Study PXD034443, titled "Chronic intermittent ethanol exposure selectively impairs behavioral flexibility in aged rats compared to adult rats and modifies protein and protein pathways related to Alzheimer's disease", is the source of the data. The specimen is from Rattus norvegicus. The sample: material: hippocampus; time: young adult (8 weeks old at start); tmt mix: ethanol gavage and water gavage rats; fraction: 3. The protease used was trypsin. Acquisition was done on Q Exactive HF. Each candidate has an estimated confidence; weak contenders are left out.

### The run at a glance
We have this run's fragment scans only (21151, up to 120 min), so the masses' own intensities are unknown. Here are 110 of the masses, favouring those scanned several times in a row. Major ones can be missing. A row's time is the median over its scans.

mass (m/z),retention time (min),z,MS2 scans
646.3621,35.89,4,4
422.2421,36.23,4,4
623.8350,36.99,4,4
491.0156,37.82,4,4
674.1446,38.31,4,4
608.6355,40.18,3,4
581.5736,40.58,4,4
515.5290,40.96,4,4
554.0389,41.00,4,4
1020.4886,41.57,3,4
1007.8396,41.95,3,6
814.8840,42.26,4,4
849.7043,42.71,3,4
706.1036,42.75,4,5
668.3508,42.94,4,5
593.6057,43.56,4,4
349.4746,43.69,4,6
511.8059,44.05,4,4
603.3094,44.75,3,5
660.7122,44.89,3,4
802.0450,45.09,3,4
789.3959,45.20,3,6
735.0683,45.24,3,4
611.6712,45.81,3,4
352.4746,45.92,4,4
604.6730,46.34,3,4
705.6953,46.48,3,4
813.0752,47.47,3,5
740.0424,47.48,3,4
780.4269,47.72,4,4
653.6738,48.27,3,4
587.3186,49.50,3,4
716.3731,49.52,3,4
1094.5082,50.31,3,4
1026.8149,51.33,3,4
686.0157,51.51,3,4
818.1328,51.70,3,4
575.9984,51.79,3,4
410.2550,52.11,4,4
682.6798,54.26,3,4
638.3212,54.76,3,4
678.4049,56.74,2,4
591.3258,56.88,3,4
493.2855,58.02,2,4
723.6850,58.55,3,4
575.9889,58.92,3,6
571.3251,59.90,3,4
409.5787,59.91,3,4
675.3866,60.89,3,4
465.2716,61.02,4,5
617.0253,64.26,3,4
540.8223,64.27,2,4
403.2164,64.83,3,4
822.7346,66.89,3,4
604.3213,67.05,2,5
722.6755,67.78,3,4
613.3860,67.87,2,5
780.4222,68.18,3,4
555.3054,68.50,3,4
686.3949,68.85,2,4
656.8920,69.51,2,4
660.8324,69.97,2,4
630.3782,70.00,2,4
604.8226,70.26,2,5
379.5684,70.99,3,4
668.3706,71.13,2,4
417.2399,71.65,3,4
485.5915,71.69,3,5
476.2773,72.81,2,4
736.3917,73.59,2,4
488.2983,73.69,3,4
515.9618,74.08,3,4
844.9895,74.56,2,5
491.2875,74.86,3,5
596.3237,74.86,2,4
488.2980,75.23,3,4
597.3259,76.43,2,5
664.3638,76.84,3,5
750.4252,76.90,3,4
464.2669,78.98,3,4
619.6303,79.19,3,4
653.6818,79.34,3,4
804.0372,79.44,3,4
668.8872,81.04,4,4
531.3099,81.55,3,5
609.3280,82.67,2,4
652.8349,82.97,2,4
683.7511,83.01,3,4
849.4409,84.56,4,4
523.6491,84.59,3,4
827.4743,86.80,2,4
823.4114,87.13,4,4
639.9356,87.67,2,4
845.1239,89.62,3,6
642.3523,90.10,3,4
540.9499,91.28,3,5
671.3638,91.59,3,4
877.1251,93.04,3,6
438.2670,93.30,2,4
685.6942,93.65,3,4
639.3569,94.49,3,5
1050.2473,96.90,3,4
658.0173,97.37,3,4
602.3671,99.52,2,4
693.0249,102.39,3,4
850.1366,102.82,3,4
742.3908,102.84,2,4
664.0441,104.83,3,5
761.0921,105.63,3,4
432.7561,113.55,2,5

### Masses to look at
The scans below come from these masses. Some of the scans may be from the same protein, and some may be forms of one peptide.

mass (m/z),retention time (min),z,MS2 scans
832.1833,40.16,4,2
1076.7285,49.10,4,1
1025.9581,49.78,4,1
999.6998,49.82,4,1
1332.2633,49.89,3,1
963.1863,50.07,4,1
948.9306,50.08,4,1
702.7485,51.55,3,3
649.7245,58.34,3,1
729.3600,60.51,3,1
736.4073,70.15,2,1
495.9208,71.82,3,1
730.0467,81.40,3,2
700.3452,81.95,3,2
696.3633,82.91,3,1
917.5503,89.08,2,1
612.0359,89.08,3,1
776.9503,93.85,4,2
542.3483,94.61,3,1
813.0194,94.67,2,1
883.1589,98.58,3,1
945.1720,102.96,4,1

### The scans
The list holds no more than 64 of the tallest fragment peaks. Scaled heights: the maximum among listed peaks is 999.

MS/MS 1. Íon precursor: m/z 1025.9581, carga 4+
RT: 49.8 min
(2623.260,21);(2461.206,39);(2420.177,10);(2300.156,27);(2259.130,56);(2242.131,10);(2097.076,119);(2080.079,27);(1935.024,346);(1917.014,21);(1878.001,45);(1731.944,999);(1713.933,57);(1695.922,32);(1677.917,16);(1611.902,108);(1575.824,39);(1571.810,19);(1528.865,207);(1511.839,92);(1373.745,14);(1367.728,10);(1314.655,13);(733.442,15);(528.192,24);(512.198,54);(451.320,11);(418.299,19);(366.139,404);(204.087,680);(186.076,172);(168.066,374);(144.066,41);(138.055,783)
Best match: [TMTpro]-LSVEC[Carbamidomethyl]ANK[TMTpro] with an N-glycan of about 2571 Da, composition not settled, taking the precursor as the M+1 isotope peak
ID confidence: 0.90
Source protein: Synaptophysin (Syp, P07825)
Fragment annotation: {"451.320": "y1", "418.299": "b1", "733.442": "b4", "138.055": "ox HexNAc fragment", "144.066": "ox HexNAc fragment", "168.066": "ox HexNAc-2H2O", "186.076": "ox HexNAc-H2O", "204.087": "ox HexNAc", "366.139": "ox HexHexNAc", "512.198": "ox HexHexNAcFuc", "528.192": "ox Hex2HexNAc", "1528.865": "Y0", "1731.944": "Y1", "1878.001": "Y1+Fuc", "1935.024": "Y2", "2097.076": "Y3", "2259.130": "Y4"}

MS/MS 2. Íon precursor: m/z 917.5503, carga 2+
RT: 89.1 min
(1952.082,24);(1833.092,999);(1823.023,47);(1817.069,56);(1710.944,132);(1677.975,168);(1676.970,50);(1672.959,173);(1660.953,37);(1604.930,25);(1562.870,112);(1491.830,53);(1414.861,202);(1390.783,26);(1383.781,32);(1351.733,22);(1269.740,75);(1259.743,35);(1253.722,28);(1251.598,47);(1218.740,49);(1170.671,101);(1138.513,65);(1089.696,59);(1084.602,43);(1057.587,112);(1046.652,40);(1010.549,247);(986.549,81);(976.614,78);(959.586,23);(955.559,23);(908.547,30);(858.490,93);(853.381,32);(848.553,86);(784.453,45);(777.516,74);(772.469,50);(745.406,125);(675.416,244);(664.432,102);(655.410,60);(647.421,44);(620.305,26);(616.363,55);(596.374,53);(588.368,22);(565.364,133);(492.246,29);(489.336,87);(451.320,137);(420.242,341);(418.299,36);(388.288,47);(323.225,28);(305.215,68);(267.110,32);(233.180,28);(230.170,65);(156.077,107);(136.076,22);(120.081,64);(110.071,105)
Best match: [TMTpro]-DPVEIQALVNK[TMTpro]
ID confidence: 0.99
Source protein: LYR motif containing 4 (Lyrm4, A0ABK0LUW2)
Fragment annotation: {"451.320": "y1", "565.364": "y2", "664.432": "y3", "777.516": "y4", "848.553": "y5", "976.614": "y6", "1089.696": "y7", "1218.740": "y8", "1414.861": "y10", "420.242": "b1", "616.363": "b3", "745.406": "b4", "858.490": "b5", "986.549": "b6", "1057.587": "b7", "1170.671": "b8", "1269.740": "b9", "1383.781": "b10", "959.586": "y6-NH3", "588.368": "a3", "908.547": "parent-H2O++", "305.215": "cleaved tag"}

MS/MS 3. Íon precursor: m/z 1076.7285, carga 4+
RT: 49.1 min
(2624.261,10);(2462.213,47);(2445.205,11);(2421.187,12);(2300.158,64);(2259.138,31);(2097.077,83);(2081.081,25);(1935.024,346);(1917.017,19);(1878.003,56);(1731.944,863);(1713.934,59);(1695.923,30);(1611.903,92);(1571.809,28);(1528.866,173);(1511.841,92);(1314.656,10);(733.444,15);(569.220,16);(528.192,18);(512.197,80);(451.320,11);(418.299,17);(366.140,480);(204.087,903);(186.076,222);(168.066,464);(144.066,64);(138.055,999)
Best match: [TMTpro]-LSVEC[Carbamidomethyl]ANK[TMTpro] carrying about 2774 Da of N-glycan of unsettled composition, taking the precursor as the M+1 isotope peak
ID confidence: 0.90
Source protein: Synaptophysin (Syp, P07825)
Fragment annotation: {"451.320": "y1", "418.299": "b1", "733.444": "b4", "138.055": "ox HexNAc fragment", "144.066": "ox HexNAc fragment", "168.066": "ox HexNAc-2H2O", "186.076": "ox HexNAc-H2O", "204.087": "ox HexNAc", "366.140": "ox HexHexNAc", "512.197": "ox HexHexNAcFuc", "528.192": "ox Hex2HexNAc", "1528.866": "Y0", "1731.944": "Y1", "1878.003": "Y1+Fuc", "1935.024": "Y2", "2081.081": "Y2+Fuc", "2097.077": "Y3", "2259.138": "Y4", "2421.187": "Y5"}

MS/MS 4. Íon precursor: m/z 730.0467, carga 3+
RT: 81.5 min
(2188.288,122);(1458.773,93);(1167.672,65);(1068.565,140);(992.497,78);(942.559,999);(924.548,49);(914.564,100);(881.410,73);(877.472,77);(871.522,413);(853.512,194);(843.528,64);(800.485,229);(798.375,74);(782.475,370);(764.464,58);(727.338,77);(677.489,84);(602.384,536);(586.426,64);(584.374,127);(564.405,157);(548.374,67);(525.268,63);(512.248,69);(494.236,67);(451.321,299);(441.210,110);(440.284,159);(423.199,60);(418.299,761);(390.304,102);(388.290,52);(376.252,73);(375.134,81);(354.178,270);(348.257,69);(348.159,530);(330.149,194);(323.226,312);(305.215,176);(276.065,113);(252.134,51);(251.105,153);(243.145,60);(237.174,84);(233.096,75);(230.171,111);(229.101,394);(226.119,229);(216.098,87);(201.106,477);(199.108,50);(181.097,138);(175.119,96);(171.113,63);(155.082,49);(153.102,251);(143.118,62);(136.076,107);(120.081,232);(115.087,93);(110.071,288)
Best match: [TMTpro]-LPSPTAAPQQSASQATPMT
ID confidence: 0.90
Source protein: Synapsin-1 (Syn1, P09951)
Fragment annotation: {"251.105": "y2", "348.159": "y3", "418.299": "b1", "602.384": "b3", "800.485": "b5", "871.522": "b6", "942.559": "b7", "1167.672": "b9", "233.096": "y2-H2O", "330.149": "y3-H2O", "584.374": "b3-H2O", "782.475": "b5-H2O", "853.512": "b6-H2O", "924.548": "b7-H2O", "390.304": "a1", "843.528": "a6", "914.564": "a7", "171.113": "PT-CO internal", "181.097": "PT-H2O internal", "199.108": "PT internal", "201.106": "PM-CO internal", "216.098": "QS internal", "226.119": "PQ internal", "229.101": "PM internal", "354.178": "PQQ internal", "441.210": "PQQS internal", "512.248": "PQQSA internal", "525.268": "PSPTAA internal", "305.215": "cleaved tag"}

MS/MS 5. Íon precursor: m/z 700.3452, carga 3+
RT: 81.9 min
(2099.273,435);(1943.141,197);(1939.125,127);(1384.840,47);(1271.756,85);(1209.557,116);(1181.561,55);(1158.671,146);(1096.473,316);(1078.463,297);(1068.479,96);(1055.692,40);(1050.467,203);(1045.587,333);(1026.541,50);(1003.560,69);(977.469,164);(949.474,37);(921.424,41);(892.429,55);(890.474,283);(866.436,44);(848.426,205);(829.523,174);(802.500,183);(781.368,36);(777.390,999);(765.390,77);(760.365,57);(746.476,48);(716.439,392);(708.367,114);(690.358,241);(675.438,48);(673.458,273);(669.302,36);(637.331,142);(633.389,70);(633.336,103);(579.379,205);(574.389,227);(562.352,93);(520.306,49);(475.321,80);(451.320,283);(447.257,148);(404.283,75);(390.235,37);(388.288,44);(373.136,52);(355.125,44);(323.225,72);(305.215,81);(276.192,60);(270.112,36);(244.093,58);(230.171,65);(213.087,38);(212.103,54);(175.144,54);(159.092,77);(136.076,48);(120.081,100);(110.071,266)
Best match: no peptide assigned

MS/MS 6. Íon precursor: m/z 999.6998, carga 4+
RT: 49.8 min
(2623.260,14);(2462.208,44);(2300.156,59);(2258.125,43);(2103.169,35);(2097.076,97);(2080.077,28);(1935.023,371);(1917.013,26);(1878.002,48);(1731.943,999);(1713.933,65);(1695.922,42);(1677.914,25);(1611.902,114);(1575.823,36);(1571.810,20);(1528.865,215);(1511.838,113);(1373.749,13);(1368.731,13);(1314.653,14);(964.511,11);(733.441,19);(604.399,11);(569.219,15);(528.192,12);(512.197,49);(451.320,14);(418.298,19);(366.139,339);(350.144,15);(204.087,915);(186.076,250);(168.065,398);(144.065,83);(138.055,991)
Best match: [TMTpro]-LSVEC[Carbamidomethyl]ANK[TMTpro] with an N-glycan of about 2467 Da, composition not settled
ID confidence: 0.90
Source protein: Synaptophysin (Syp, P07825)
Fragment annotation: {"451.320": "y1", "418.298": "b1", "604.399": "b3", "733.441": "b4", "964.511": "b6", "138.055": "ox HexNAc fragment", "144.065": "ox HexNAc fragment", "168.065": "ox HexNAc-2H2O", "186.076": "ox HexNAc-H2O", "204.087": "ox HexNAc", "366.139": "ox HexHexNAc", "512.197": "ox HexHexNAcFuc", "528.192": "ox Hex2HexNAc", "1528.865": "Y0", "1731.943": "Y1", "1878.002": "Y1+Fuc", "1935.023": "Y2", "2097.076": "Y3"}

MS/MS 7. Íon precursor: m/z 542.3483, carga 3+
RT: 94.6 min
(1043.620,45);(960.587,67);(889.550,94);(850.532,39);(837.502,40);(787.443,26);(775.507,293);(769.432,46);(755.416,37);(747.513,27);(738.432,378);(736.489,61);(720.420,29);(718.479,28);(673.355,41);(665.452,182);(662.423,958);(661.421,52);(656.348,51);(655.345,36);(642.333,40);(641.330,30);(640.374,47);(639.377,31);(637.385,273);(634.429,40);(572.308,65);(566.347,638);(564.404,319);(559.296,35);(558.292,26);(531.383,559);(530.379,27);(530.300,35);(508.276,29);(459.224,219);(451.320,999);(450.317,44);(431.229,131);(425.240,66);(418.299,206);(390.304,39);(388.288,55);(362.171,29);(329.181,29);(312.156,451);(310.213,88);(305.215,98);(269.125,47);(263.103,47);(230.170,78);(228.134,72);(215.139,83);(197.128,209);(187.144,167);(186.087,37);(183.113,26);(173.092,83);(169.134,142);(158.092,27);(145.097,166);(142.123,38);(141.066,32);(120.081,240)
Best match: [TMTpro]-LIMINATIK[TMTpro]
ID confidence: 0.99
Source protein: F-box only protein 7 (Fbxo7, Q68FS3)
Fragment annotation: {"451.320": "y1", "564.404": "y2", "665.452": "y3", "736.489": "y4", "850.532": "y5", "418.299": "b1", "531.383": "b2", "662.423": "b3", "775.507": "b4", "889.550": "b5", "960.587": "b6", "718.479": "y4-H2O", "1043.620": "b7-H2O", "390.304": "a1", "634.429": "a3", "747.513": "a4", "145.097": "AT-CO internal", "158.092": "NA-CO internal", "173.092": "AT internal", "186.087": "NA internal", "187.144": "TI-CO internal", "197.128": "TI-H2O internal", "215.139": "TI internal", "228.134": "IN internal", "305.215": "cleaved tag"}

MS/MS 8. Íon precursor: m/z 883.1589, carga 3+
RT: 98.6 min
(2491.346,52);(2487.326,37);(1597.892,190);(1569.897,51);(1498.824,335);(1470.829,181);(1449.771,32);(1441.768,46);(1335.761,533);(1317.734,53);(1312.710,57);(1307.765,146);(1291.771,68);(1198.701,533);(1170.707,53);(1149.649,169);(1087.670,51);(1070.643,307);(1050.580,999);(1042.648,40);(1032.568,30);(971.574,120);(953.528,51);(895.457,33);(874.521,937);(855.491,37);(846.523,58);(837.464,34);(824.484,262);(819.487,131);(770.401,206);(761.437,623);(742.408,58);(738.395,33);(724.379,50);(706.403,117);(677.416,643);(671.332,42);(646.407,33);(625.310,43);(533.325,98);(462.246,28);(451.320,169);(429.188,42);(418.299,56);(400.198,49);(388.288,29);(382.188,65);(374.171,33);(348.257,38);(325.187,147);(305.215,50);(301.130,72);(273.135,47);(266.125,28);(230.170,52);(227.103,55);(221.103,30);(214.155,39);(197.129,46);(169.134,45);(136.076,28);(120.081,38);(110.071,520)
Best match: [TMTpro]-LDLDLPVQHYVPEFPEK[TMTpro]
ID confidence: 0.99
Source protein: Serine beta-lactamase-like protein LACTB, mitochondrial (Lactb, D3ZFJ6)
Fragment annotation: {"451.320": "y1", "677.416": "y3", "824.484": "y4", "953.528": "y5", "1050.580": "y6", "1149.649": "y7", "1312.710": "y8", "1449.771": "y9", "418.299": "b1", "533.325": "b2", "646.407": "b3", "761.437": "b4", "874.521": "b5", "971.574": "b6", "1070.643": "b7", "1198.701": "b8", "1335.761": "b9", "1498.824": "b10", "1597.892": "b11", "1032.568": "y6-H2O", "846.523": "a5", "1042.648": "a7", "1170.707": "a8", "1307.765": "a9", "1470.829": "a10", "1569.897": "a11", "169.134": "PV-CO internal", "197.129": "PV internal", "227.103": "PE internal", "266.125": "QH internal", "273.135": "HY-CO internal", "301.130": "HY internal", "325.187": "PVQ internal", "374.171": "PEF internal", "400.198": "HYV internal", "429.188": "QHY internal", "462.246": "PVQH internal", "625.310": "PVQHY internal", "724.379": "PVQHYV internal", "110.071": "H immonium", "120.081": "F immonium", "136.076": "Y immonium", "305.215": "cleaved tag"}

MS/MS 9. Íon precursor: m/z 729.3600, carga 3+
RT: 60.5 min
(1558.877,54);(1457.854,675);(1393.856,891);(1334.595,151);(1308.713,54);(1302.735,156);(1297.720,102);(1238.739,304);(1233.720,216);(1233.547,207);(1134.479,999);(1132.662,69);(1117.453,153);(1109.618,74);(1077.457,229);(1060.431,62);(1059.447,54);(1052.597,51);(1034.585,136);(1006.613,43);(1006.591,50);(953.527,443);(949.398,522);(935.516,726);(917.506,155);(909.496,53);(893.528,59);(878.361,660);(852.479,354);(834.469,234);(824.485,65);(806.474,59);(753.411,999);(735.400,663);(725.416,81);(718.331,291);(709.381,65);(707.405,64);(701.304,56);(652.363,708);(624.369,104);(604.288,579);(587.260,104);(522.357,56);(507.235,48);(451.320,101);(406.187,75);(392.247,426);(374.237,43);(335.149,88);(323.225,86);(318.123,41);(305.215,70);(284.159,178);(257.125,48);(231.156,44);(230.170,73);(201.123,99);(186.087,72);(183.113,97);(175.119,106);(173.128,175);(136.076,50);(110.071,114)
Best match: [TMTpro]-SPYTVTVGQAC[Carbamidomethyl]NPTAC[Carbamidomethyl]R
ID confidence: 0.99
Source protein: Filamin A (Flna, A0A8I5ZV49)
Fragment annotation: {"175.119": "y1", "335.149": "y2", "406.187": "y3", "507.235": "y4", "604.288": "y5", "718.331": "y6", "878.361": "y7", "949.398": "y8", "1077.457": "y9", "1134.479": "y10", "1233.547": "y11", "1334.595": "y12", "392.247": "b1", "652.363": "b3", "753.411": "b4", "852.479": "b5", "953.527": "b6", "1052.597": "b7", "1109.618": "b8", "1308.713": "b10", "318.123": "y2-NH3", "587.260": "y5-NH3", "701.304": "y6-NH3", "1059.447": "y9-H2O", "1060.431": "y9-NH3", "1117.453": "y10-NH3", "735.400": "b4-H2O", "834.469": "b5-H2O", "935.516": "b6-H2O", "1034.585": "b7-H2O", "624.369": "a3", "725.416": "a4", "824.485": "a5", "173.128": "TV-CO internal", "183.113": "TV-H2O internal", "186.087": "GQ internal", "201.123": "TV internal", "257.125": "GQA internal", "136.076": "Y immonium", "305.215": "cleaved tag"}

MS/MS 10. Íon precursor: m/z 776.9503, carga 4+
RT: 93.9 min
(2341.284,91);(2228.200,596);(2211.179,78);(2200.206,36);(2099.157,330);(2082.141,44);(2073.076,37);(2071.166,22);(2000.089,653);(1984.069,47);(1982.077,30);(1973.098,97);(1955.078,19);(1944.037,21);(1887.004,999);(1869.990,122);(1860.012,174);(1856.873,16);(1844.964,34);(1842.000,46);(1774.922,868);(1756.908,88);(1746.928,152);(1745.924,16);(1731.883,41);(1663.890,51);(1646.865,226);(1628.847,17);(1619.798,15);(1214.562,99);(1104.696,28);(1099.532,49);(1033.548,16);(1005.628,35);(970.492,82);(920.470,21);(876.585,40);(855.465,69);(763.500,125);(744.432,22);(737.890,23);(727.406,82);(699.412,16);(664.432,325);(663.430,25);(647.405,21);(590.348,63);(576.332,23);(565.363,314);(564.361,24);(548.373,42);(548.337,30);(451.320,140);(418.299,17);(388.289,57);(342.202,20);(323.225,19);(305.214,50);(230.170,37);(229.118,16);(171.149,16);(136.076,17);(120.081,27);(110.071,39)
Best match: [TMTpro]-IGDHQDEDK[TMTpro]QLIVELVVNK[TMTpro]
ID confidence: 0.99
Source protein: Synapsin-1 (Syn1, P09951)
Fragment annotation: {"451.320": "y1", "565.363": "y2", "664.432": "y3", "763.500": "y4", "876.585": "y5", "1005.628": "y6", "1104.696": "y7", "418.299": "b1", "590.348": "b3", "727.406": "b4", "855.465": "b5", "970.492": "b6", "1099.532": "b7", "1214.562": "b8", "1646.865": "b9", "1774.922": "b10", "548.337": "y2-NH3", "647.405": "y3-NH3", "1628.847": "b9-H2O", "1756.908": "b10-H2O", "1869.990": "b11-H2O", "1984.069": "b12-NH3", "2082.141": "b13-H2O", "2211.179": "b14-H2O", "699.412": "a4", "1746.928": "a10", "229.118": "VE internal", "342.202": "IVE internal", "110.071": "H immonium", "305.214": "cleaved tag"}

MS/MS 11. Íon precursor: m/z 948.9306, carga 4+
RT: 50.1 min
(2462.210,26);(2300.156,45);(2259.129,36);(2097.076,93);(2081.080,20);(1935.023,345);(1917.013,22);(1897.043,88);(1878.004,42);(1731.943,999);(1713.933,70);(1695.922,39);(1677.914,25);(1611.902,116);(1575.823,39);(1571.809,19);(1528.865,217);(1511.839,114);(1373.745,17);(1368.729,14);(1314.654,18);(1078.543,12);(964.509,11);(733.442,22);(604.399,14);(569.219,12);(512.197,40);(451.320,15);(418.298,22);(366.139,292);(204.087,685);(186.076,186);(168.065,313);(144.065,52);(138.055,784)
Best match: [TMTpro]-LSVEC[Carbamidomethyl]ANK[TMTpro] with an N-glycan of about 2264 Da, composition not settled
ID confidence: 0.90
Source protein: Synaptophysin (Syp, P07825)
Fragment annotation: {"451.320": "y1", "418.298": "b1", "604.399": "b3", "733.442": "b4", "964.509": "b6", "1078.543": "b7", "138.055": "ox HexNAc fragment", "144.065": "ox HexNAc fragment", "168.065": "ox HexNAc-2H2O", "186.076": "ox HexNAc-H2O", "204.087": "ox HexNAc", "366.139": "ox HexHexNAc", "512.197": "ox HexHexNAcFuc", "1528.865": "Y0", "1731.943": "Y1", "1878.004": "Y1+Fuc", "1935.023": "Y2", "2081.080": "Y2+Fuc", "2097.076": "Y3", "2259.129": "Y4"}

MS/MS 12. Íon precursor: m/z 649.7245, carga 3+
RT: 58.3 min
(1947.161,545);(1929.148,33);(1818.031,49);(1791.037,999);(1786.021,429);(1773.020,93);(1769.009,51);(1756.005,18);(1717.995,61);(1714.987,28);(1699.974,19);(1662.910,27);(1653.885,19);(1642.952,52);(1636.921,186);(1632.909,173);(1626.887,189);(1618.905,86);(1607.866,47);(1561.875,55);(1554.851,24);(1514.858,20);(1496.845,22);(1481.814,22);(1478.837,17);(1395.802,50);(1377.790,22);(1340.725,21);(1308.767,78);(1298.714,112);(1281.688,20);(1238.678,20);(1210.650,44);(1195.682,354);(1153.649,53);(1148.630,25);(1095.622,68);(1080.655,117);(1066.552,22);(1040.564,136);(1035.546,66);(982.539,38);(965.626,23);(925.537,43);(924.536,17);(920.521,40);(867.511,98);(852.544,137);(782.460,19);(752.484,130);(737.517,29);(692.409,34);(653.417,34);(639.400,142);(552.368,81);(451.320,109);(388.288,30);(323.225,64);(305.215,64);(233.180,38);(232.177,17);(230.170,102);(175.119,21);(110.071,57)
Best match: [TMTpro]-K[TMTpro]DLDDISTK[TMTpro]
ID confidence: 0.99
Source protein: Fibroblast growth factor (Acidic) intracellular binding protein, isoform CRA_d (Fibp, A6HZ60)
Fragment annotation: {"451.320": "y1", "552.368": "y2", "639.400": "y3", "752.484": "y4", "867.511": "y5", "982.539": "y6", "1095.622": "y7", "1210.650": "y8", "737.517": "b1", "852.544": "b2", "965.626": "b3", "1080.655": "b4", "1195.682": "b5", "1308.767": "b6", "1395.802": "b7", "1496.845": "b8", "1377.790": "b7-H2O", "1478.837": "b8-H2O", "1947.161": "parent", "305.215": "cleaved tag"}

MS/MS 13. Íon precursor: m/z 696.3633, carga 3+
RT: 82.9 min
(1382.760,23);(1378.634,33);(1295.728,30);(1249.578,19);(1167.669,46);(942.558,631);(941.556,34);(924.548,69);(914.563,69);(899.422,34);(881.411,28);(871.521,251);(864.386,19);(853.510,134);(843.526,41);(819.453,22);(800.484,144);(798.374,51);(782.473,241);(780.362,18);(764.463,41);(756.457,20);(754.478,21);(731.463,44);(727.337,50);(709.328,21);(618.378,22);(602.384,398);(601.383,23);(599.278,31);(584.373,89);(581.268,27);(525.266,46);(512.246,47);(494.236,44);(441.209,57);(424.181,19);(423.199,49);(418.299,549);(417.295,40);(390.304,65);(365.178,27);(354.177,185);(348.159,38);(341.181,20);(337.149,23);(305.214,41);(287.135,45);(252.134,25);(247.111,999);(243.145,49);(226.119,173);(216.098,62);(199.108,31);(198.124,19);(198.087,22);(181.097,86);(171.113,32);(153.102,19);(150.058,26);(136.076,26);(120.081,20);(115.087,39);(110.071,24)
Relative to scan 4, this peptide measures about 101.05 Da lighter. Shared peaks include that scan's b1, b3, b5, b6, b7 and b9. Shifted by that mass: scan 4's y2 to 150.058 (y1 here), y3 to 247.111 (y2 here).
Best match: [TMTpro]-LPSPTAAPQQSASQATPM
ID confidence: 0.99
Source protein: Synapsin-1 (Syn1, P09951)
Fragment annotation: {"150.058": "y1", "247.111": "y2", "348.159": "y3", "418.299": "b1", "602.384": "b3", "800.484": "b5", "871.521": "b6", "942.558": "b7", "1167.669": "b9", "1295.728": "b10", "1382.760": "b11", "584.373": "b3-H2O", "782.473": "b5-H2O", "853.510": "b6-H2O", "924.548": "b7-H2O", "390.304": "a1", "843.526": "a6", "914.563": "a7", "171.113": "PT-CO internal", "181.097": "PT-H2O internal", "198.087": "QS-H2O internal", "198.124": "PQ-CO internal", "199.108": "PT internal", "216.098": "QS internal", "226.119": "PQ internal", "287.135": "QSA internal", "341.181": "PTAA internal", "354.177": "PQQ internal", "441.209": "PQQS internal", "512.246": "PQQSA internal", "525.266": "PSPTAA internal", "599.278": "PQQSAS internal", "305.214": "cleaved tag"}

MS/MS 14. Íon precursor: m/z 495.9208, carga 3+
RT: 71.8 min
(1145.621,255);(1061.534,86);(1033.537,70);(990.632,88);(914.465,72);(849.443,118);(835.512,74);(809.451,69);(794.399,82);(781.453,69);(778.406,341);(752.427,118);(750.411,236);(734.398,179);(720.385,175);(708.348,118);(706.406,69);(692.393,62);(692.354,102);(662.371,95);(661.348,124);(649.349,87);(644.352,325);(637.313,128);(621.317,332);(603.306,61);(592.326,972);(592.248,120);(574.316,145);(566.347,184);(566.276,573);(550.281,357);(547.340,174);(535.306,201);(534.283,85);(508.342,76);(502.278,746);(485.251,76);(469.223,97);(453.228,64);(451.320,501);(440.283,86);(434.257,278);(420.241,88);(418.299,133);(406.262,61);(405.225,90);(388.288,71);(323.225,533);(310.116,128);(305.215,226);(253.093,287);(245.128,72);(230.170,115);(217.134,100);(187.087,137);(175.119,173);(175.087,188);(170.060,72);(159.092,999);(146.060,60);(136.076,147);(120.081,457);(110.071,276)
Best match: [TMTpro]-ETGWAAPFM[Oxidation]R
ID confidence: 0.99
Source protein: Synaptophysin (Syp, P07825)
Fragment annotation: {"175.119": "y1", "469.223": "y3", "566.276": "y4", "637.313": "y5", "708.348": "y6", "434.257": "b1", "535.306": "b2", "592.326": "b3", "778.406": "b4", "849.443": "b5", "405.225": "y3-CH4SO", "502.278": "y4-CH4SO", "644.352": "y6-CH4SO", "574.316": "b3-H2O", "406.262": "a1", "750.411": "a4", "120.081": "F immonium", "159.092": "W immonium", "305.215": "cleaved tag"}

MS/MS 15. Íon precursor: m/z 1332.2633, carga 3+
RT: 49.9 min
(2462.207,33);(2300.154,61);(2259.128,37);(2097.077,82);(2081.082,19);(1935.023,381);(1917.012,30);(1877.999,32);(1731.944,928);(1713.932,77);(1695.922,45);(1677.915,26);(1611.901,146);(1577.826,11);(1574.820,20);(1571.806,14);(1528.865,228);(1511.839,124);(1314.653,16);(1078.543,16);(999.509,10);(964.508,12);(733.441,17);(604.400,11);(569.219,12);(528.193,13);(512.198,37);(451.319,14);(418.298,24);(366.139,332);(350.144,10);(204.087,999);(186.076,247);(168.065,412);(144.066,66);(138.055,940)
Best match: [TMTpro]-LSVEC[Carbamidomethyl]ANK[TMTpro] carrying about 2466 Da of N-glycan of unsettled composition
ID confidence: 0.90
Source protein: Synaptophysin (Syp, P07825)
Fragment annotation: {"451.319": "y1", "418.298": "b1", "604.400": "b3", "733.441": "b4", "964.508": "b6", "1078.543": "b7", "138.055": "ox HexNAc fragment", "144.066": "ox HexNAc fragment", "168.065": "ox HexNAc-2H2O", "186.076": "ox HexNAc-H2O", "204.087": "ox HexNAc", "366.139": "ox HexHexNAc", "512.198": "ox HexHexNAcFuc", "528.193": "ox Hex2HexNAc", "1528.865": "Y0", "1731.944": "Y1", "1877.999": "Y1+Fuc", "1935.023": "Y2", "2081.082": "Y2+Fuc", "2097.077": "Y3", "2259.128": "Y4"}

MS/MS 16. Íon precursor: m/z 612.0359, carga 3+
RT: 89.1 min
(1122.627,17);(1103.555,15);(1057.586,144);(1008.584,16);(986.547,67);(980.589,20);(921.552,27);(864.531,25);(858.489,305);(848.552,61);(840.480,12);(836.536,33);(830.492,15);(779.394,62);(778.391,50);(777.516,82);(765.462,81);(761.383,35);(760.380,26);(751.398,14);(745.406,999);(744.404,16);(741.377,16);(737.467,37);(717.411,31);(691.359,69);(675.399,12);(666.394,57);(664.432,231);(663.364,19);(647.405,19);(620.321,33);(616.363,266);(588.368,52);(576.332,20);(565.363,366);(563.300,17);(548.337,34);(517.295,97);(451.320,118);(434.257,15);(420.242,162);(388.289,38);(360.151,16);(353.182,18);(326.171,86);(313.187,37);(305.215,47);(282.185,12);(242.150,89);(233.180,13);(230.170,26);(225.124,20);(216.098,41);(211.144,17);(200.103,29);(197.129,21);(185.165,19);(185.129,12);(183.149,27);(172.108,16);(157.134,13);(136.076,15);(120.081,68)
Same neutral mass as scan 2, in a different charge state and at about the same time. Recurring here: that scan's b5, b6, b7, y1, y2, y3, y4 and y5.
Best match: [TMTpro]-DPVEIQALVNK[TMTpro]
ID confidence: 0.99
Source protein: LYR motif containing 4 (Lyrm4, A0ABK0LUW2)
Fragment annotation: {"451.320": "y1", "565.363": "y2", "664.432": "y3", "777.516": "y4", "848.552": "y5", "420.242": "b1", "517.295": "b2", "616.363": "b3", "745.406": "b4", "858.489": "b5", "986.547": "b6", "1057.586": "b7", "548.337": "y2-NH3", "647.405": "y3-NH3", "840.480": "b5-H2O", "588.368": "a3", "717.411": "a4", "830.492": "a5", "157.134": "AL-CO internal", "172.108": "QA-CO internal", "185.129": "AL internal", "197.129": "PV internal", "200.103": "QA internal", "242.150": "IQ internal", "313.187": "IQA internal", "326.171": "PVE internal", "305.215": "cleaved tag"}

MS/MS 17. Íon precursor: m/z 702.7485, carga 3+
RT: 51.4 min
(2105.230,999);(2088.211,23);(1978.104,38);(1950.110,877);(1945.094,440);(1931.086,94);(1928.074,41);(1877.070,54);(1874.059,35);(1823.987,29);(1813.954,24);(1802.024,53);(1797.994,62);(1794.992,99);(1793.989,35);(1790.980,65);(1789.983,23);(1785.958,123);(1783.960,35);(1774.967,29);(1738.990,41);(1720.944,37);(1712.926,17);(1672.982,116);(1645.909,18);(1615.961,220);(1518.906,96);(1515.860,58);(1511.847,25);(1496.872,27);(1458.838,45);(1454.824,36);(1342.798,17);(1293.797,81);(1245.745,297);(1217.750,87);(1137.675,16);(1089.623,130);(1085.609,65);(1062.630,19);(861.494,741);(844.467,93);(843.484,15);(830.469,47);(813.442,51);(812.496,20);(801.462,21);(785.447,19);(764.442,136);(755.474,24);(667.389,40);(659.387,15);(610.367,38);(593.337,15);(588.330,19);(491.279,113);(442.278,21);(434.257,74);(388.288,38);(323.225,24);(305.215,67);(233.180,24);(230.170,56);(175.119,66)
Best match: [TMTpro]-Q[Deamidated]GPPQK[TMTpro]PPGPAGPIR
ID confidence: 0.99
Source protein: Synapsin-1 (Syn1, P09951)
Fragment annotation: {"175.119": "y1", "442.278": "y4", "610.367": "y6", "667.389": "y7", "764.442": "y8", "861.494": "y9", "1293.797": "y10", "1518.906": "y12", "1615.961": "y13", "1672.982": "y14", "434.257": "b1", "491.279": "b2", "588.330": "b3", "813.442": "b5", "1245.745": "b6", "1342.798": "b7", "1496.872": "b9", "593.337": "y6-NH3", "844.467": "y9-NH3", "1802.024": "b13-NH3", "785.447": "a5", "1217.750": "a6", "755.474": "PPQK[TMTpro] internal", "305.215": "cleaved tag"}

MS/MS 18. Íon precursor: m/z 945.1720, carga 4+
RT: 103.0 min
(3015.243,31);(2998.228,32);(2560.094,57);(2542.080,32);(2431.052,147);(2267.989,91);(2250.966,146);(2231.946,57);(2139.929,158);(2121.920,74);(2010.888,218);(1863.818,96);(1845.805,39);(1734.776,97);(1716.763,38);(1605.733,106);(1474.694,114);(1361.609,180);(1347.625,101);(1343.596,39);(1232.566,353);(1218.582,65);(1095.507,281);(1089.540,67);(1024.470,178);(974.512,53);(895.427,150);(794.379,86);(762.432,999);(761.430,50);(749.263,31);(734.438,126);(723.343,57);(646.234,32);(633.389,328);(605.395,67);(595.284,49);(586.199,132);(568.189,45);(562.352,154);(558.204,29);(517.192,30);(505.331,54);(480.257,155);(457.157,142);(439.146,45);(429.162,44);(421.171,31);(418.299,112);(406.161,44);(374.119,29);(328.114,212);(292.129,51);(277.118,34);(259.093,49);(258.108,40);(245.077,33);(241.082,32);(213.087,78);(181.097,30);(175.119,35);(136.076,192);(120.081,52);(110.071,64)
Best match: [TMTpro]-LSGAEPDDEEYQEFEEMLEHAETAQDFASR
ID confidence: 0.99
Source protein: Vacuole membrane protein 1 (Vmp1, Q91ZQ0)
Fragment annotation: {"175.119": "y1", "480.257": "y4", "595.284": "y5", "723.343": "y6", "794.379": "y7", "895.427": "y8", "1024.470": "y9", "1095.507": "y10", "1232.566": "y11", "1361.609": "y12", "1474.694": "y13", "1605.733": "y14", "1734.776": "y15", "1863.818": "y16", "2010.888": "y17", "2139.929": "y18", "2267.989": "y19", "2431.052": "y20", "2560.094": "y21", "418.299": "b1", "505.331": "b2", "562.352": "b3", "633.389": "b4", "762.432": "b5", "974.512": "b7", "1089.540": "b8", "1218.582": "b9", "1347.625": "b10", "1343.596": "y12-H2O", "1716.763": "y15-H2O", "1845.805": "y16-H2O", "2121.920": "y18-H2O", "2250.966": "y19-NH3", "2542.080": "y21-H2O", "2998.228": "y25-H2O", "605.395": "a4", "734.438": "a5", "213.087": "PD internal", "241.082": "EE-H2O internal", "245.077": "DE internal", "258.108": "QE internal", "259.093": "EE internal", "277.118": "EF internal", "292.129": "YQ internal", "328.114": "PDD internal", "374.119": "DEE internal", "406.161": "EFE internal", "421.171": "EYQ internal", "457.157": "EPDD internal", "586.199": "PDDEE internal", "749.263": "PDDEEY internal", "110.071": "H immonium", "120.081": "F immonium", "136.076": "Y immonium"}

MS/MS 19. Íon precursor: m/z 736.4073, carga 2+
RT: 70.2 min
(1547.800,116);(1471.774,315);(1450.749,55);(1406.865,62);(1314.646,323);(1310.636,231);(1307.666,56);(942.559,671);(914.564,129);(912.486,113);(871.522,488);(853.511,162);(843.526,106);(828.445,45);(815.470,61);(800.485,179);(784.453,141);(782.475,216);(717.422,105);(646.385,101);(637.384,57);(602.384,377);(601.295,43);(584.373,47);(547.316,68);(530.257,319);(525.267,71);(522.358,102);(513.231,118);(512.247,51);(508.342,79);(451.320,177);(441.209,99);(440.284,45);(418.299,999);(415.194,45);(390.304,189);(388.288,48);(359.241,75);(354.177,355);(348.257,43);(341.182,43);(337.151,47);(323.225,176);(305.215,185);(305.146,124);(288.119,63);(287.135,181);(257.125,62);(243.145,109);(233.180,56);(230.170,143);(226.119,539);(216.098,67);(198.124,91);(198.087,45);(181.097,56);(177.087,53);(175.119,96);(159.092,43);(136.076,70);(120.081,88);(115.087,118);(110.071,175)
Compared with scan 13, the neutral mass is about 615.27 Da lighter. The peaks in common include scan 13's b1, b3, b5, b6 and b7.
Best match: [TMTpro]-LPSPTAAPQQSA
ID confidence: 0.99
Source protein: Synapsin-1 (Syn1, P09951)
Fragment annotation: {"177.087": "y2", "305.146": "y3", "530.257": "y5", "601.295": "y6", "418.299": "b1", "602.384": "b3", "800.485": "b5", "871.522": "b6", "942.559": "b7", "287.135": "y3-H2O", "288.119": "y3-NH3", "415.194": "y4-H2O", "512.247": "y5-H2O", "513.231": "y5-NH3", "584.373": "b3-H2O", "782.475": "b5-H2O", "853.511": "b6-H2O", "390.304": "a1", "843.526": "a6", "914.564": "a7", "198.087": "QS-H2O internal", "198.124": "PQ-CO internal", "216.098": "QS internal", "226.119": "PQ internal", "257.125": "QQ internal", "341.182": "PTAA internal", "354.177": "PQQ internal", "441.209": "PQQS internal", "525.267": "PSPTAA internal", "305.215": "cleaved tag"}

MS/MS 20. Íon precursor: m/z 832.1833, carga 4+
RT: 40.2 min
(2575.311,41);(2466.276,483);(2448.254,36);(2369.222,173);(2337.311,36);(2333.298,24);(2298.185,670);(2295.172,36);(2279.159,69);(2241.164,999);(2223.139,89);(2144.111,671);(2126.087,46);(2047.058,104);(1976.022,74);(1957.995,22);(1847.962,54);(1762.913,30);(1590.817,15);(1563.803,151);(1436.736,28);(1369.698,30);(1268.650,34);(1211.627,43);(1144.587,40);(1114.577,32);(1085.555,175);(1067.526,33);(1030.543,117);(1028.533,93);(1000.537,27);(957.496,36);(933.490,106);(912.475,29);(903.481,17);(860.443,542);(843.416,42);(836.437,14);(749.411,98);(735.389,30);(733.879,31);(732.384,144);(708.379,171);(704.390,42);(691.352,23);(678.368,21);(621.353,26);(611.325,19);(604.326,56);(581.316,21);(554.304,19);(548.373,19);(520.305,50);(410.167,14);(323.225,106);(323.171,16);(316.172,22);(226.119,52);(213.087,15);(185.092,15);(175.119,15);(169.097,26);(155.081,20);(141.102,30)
Best match: [TMTpro]-QTSQQ[Ammonia-loss]PAGPPAQQRPPPQGGPPQPGPGPQR
ID confidence: 0.60
Alternatives: [TMTpro]-QTSQ[Ammonia-loss]QPAGPPAQQRPPPQGGPPQPGPGPQR 0.10; none of these 0.30
These differ only in where the modification sits.
Source protein: Synapsin-1 (Syn1, P09951), if the peptide is right
Fragment annotation (top candidate): {"175.119": "y1", "554.304": "y5", "611.325": "y6", "708.379": "y7", "836.437": "y8", "933.490": "y9", "1030.543": "y10", "1144.587": "y12", "1369.698": "y14", "733.879": "y15++", "1563.803": "y16", "1847.962": "y18", "1976.022": "y19", "2047.058": "y20", "2144.111": "y21", "2241.164": "y22", "2298.185": "y23", "2369.222": "y24", "2466.276": "y25", "621.353": "b3", "749.411": "b4", "860.443": "b5", "957.496": "b6", "1028.533": "b7", "1085.555": "b8", "1762.913": "b14", "691.352": "y7-NH3", "604.326": "b3-NH3", "732.384": "b4-NH3", "843.416": "b5-NH3", "2279.159": "b20-NH3", "1000.537": "a7", "141.102": "PA-CO internal", "155.081": "GP internal", "169.097": "PA internal", "226.119": "PQ internal", "323.171": "PPQ internal", "581.316": "PAQQR internal", "678.368": "PPAQQR internal"}

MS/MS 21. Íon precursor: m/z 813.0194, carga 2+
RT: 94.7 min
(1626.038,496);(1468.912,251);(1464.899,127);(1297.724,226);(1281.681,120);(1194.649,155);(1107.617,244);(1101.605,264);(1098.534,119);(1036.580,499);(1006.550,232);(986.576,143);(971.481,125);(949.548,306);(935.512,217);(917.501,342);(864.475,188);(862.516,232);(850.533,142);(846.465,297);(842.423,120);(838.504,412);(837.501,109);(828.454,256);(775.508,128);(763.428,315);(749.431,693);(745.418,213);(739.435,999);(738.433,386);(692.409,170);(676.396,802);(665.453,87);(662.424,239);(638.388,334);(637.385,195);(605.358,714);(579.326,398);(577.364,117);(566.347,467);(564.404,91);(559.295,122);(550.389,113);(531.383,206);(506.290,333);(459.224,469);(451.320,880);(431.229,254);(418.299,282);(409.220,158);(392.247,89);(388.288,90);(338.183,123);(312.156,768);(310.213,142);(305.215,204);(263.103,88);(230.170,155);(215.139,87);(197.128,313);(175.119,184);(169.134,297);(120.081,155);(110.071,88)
Same neutral mass as scan 7, at another charge and at about the same time. Recurring here: scan 7's b1, b2, b3, b4, y1, y2, y3 and y5.
Best match: [TMTpro]-LIMINATIK[TMTpro]
ID confidence: 0.90
Source protein: F-box only protein 7 (Fbxo7, Q68FS3)
Fragment annotation: {"451.320": "y1", "564.404": "y2", "665.453": "y3", "850.533": "y5", "418.299": "b1", "531.383": "b2", "662.424": "b3", "775.508": "b4", "305.215": "cleaved tag"}

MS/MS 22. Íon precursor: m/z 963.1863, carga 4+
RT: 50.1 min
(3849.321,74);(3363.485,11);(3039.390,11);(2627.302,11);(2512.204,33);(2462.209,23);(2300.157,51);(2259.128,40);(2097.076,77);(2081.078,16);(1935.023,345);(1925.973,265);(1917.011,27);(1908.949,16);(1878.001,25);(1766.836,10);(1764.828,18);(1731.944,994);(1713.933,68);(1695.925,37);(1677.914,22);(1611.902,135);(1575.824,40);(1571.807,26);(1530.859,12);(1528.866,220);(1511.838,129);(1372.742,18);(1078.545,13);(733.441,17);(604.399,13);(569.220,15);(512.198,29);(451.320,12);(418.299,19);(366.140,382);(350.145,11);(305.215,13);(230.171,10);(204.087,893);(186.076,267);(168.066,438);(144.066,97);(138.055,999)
Best match: [TMTpro]-LSVEC[Carbamidomethyl]ANK[TMTpro], glycosylated (about 2321 Da of glycan, composition uncertain)
ID confidence: 0.90
Source protein: Synaptophysin (Syp, P07825)
Fragment annotation: {"451.320": "y1", "418.299": "b1", "604.399": "b3", "733.441": "b4", "1078.545": "b7", "138.055": "ox HexNAc fragment", "144.066": "ox HexNAc fragment", "168.066": "ox HexNAc-2H2O", "186.076": "ox HexNAc-H2O", "204.087": "ox HexNAc", "366.140": "ox HexHexNAc", "512.198": "ox HexHexNAcFuc", "1528.866": "Y0", "1731.944": "Y1", "1878.001": "Y1+Fuc", "1935.023": "Y2", "2081.078": "Y2+Fuc", "2097.076": "Y3", "2259.128": "Y4", "305.215": "cleaved tag"}

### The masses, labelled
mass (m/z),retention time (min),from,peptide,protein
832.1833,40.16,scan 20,[TMTpro]-QTSQQ[Ammonia-loss]PAGPPAQQRPPPQGGPPQPGPGPQR (uncertain),"Syn1, if the peptide is right"
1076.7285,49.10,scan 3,"[TMTpro]-LSVEC[Carbamidomethyl]ANK[TMTpro], glycosylated (about 2774 Da of glycan, composition uncertain), taking the precursor as the M+1 isotope peak",Syp
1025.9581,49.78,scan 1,"[TMTpro]-LSVEC[Carbamidomethyl]ANK[TMTpro] with an N-glycan of about 2571 Da, composition not settled, taking the precursor as the M+1 isotope peak",Syp
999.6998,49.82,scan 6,[TMTpro]-LSVEC[Carbamidomethyl]ANK[TMTpro] plus an N-glycan near 2467 Da; its composition is open,Syp
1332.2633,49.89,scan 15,"[TMTpro]-LSVEC[Carbamidomethyl]ANK[TMTpro] with an N-glycan of about 2466 Da, composition not settled",Syp
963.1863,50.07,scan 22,[TMTpro]-LSVEC[Carbamidomethyl]ANK[TMTpro] plus an N-glycan near 2321 Da; its composition is open,Syp
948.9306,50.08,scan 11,"[TMTpro]-LSVEC[Carbamidomethyl]ANK[TMTpro] with an N-glycan of about 2264 Da, composition not settled",Syp
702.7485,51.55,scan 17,[TMTpro]-Q[Deamidated]GPPQK[TMTpro]PPGPAGPIR,Syn1
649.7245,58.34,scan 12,[TMTpro]-K[TMTpro]DLDDISTK[TMTpro],Fibp
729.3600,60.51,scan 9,[TMTpro]-SPYTVTVGQAC[Carbamidomethyl]NPTAC[Carbamidomethyl]R,Flna
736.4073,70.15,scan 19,[TMTpro]-LPSPTAAPQQSA,Syn1
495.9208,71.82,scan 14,[TMTpro]-ETGWAAPFM[Oxidation]R,Syp
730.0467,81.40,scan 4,[TMTpro]-LPSPTAAPQQSASQATPMT,Syn1
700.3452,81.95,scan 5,unlabelled,-
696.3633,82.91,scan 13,[TMTpro]-LPSPTAAPQQSASQATPM,Syn1
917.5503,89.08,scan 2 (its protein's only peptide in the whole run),[TMTpro]-DPVEIQALVNK[TMTpro],Lyrm4 (rests on one peptide)
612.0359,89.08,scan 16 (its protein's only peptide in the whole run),[TMTpro]-DPVEIQALVNK[TMTpro],Lyrm4 (rests on one peptide)
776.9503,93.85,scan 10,[TMTpro]-IGDHQDEDK[TMTpro]QLIVELVVNK[TMTpro],Syn1
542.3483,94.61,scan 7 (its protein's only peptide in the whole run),[TMTpro]-LIMINATIK[TMTpro],Fbxo7 (rests on one peptide)
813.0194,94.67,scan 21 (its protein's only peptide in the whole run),[TMTpro]-LIMINATIK[TMTpro],Fbxo7 (rests on one peptide)
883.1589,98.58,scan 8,[TMTpro]-LDLDLPVQHYVPEFPEK[TMTpro],Lactb
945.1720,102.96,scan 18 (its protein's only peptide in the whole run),[TMTpro]-LSGAEPDDEEYQEFEEMLEHAETAQDFASR,Vmp1 (rests on one peptide)

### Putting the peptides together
- Scans 1, 3, 6, 11, 14, 15 and 22: 2 peptides of Synaptophysin (Syp, P07825). These scans cover residues 47-54 and 220-229 of its 307 residues.
- Scans 4, 10, 13, 17 and 19: 5 peptides of Synapsin-1 (Syn1, P09951). These scans cover residues 395-413, 506-524 and 586-600 of its 704 residues. Scan 20 may belong here too.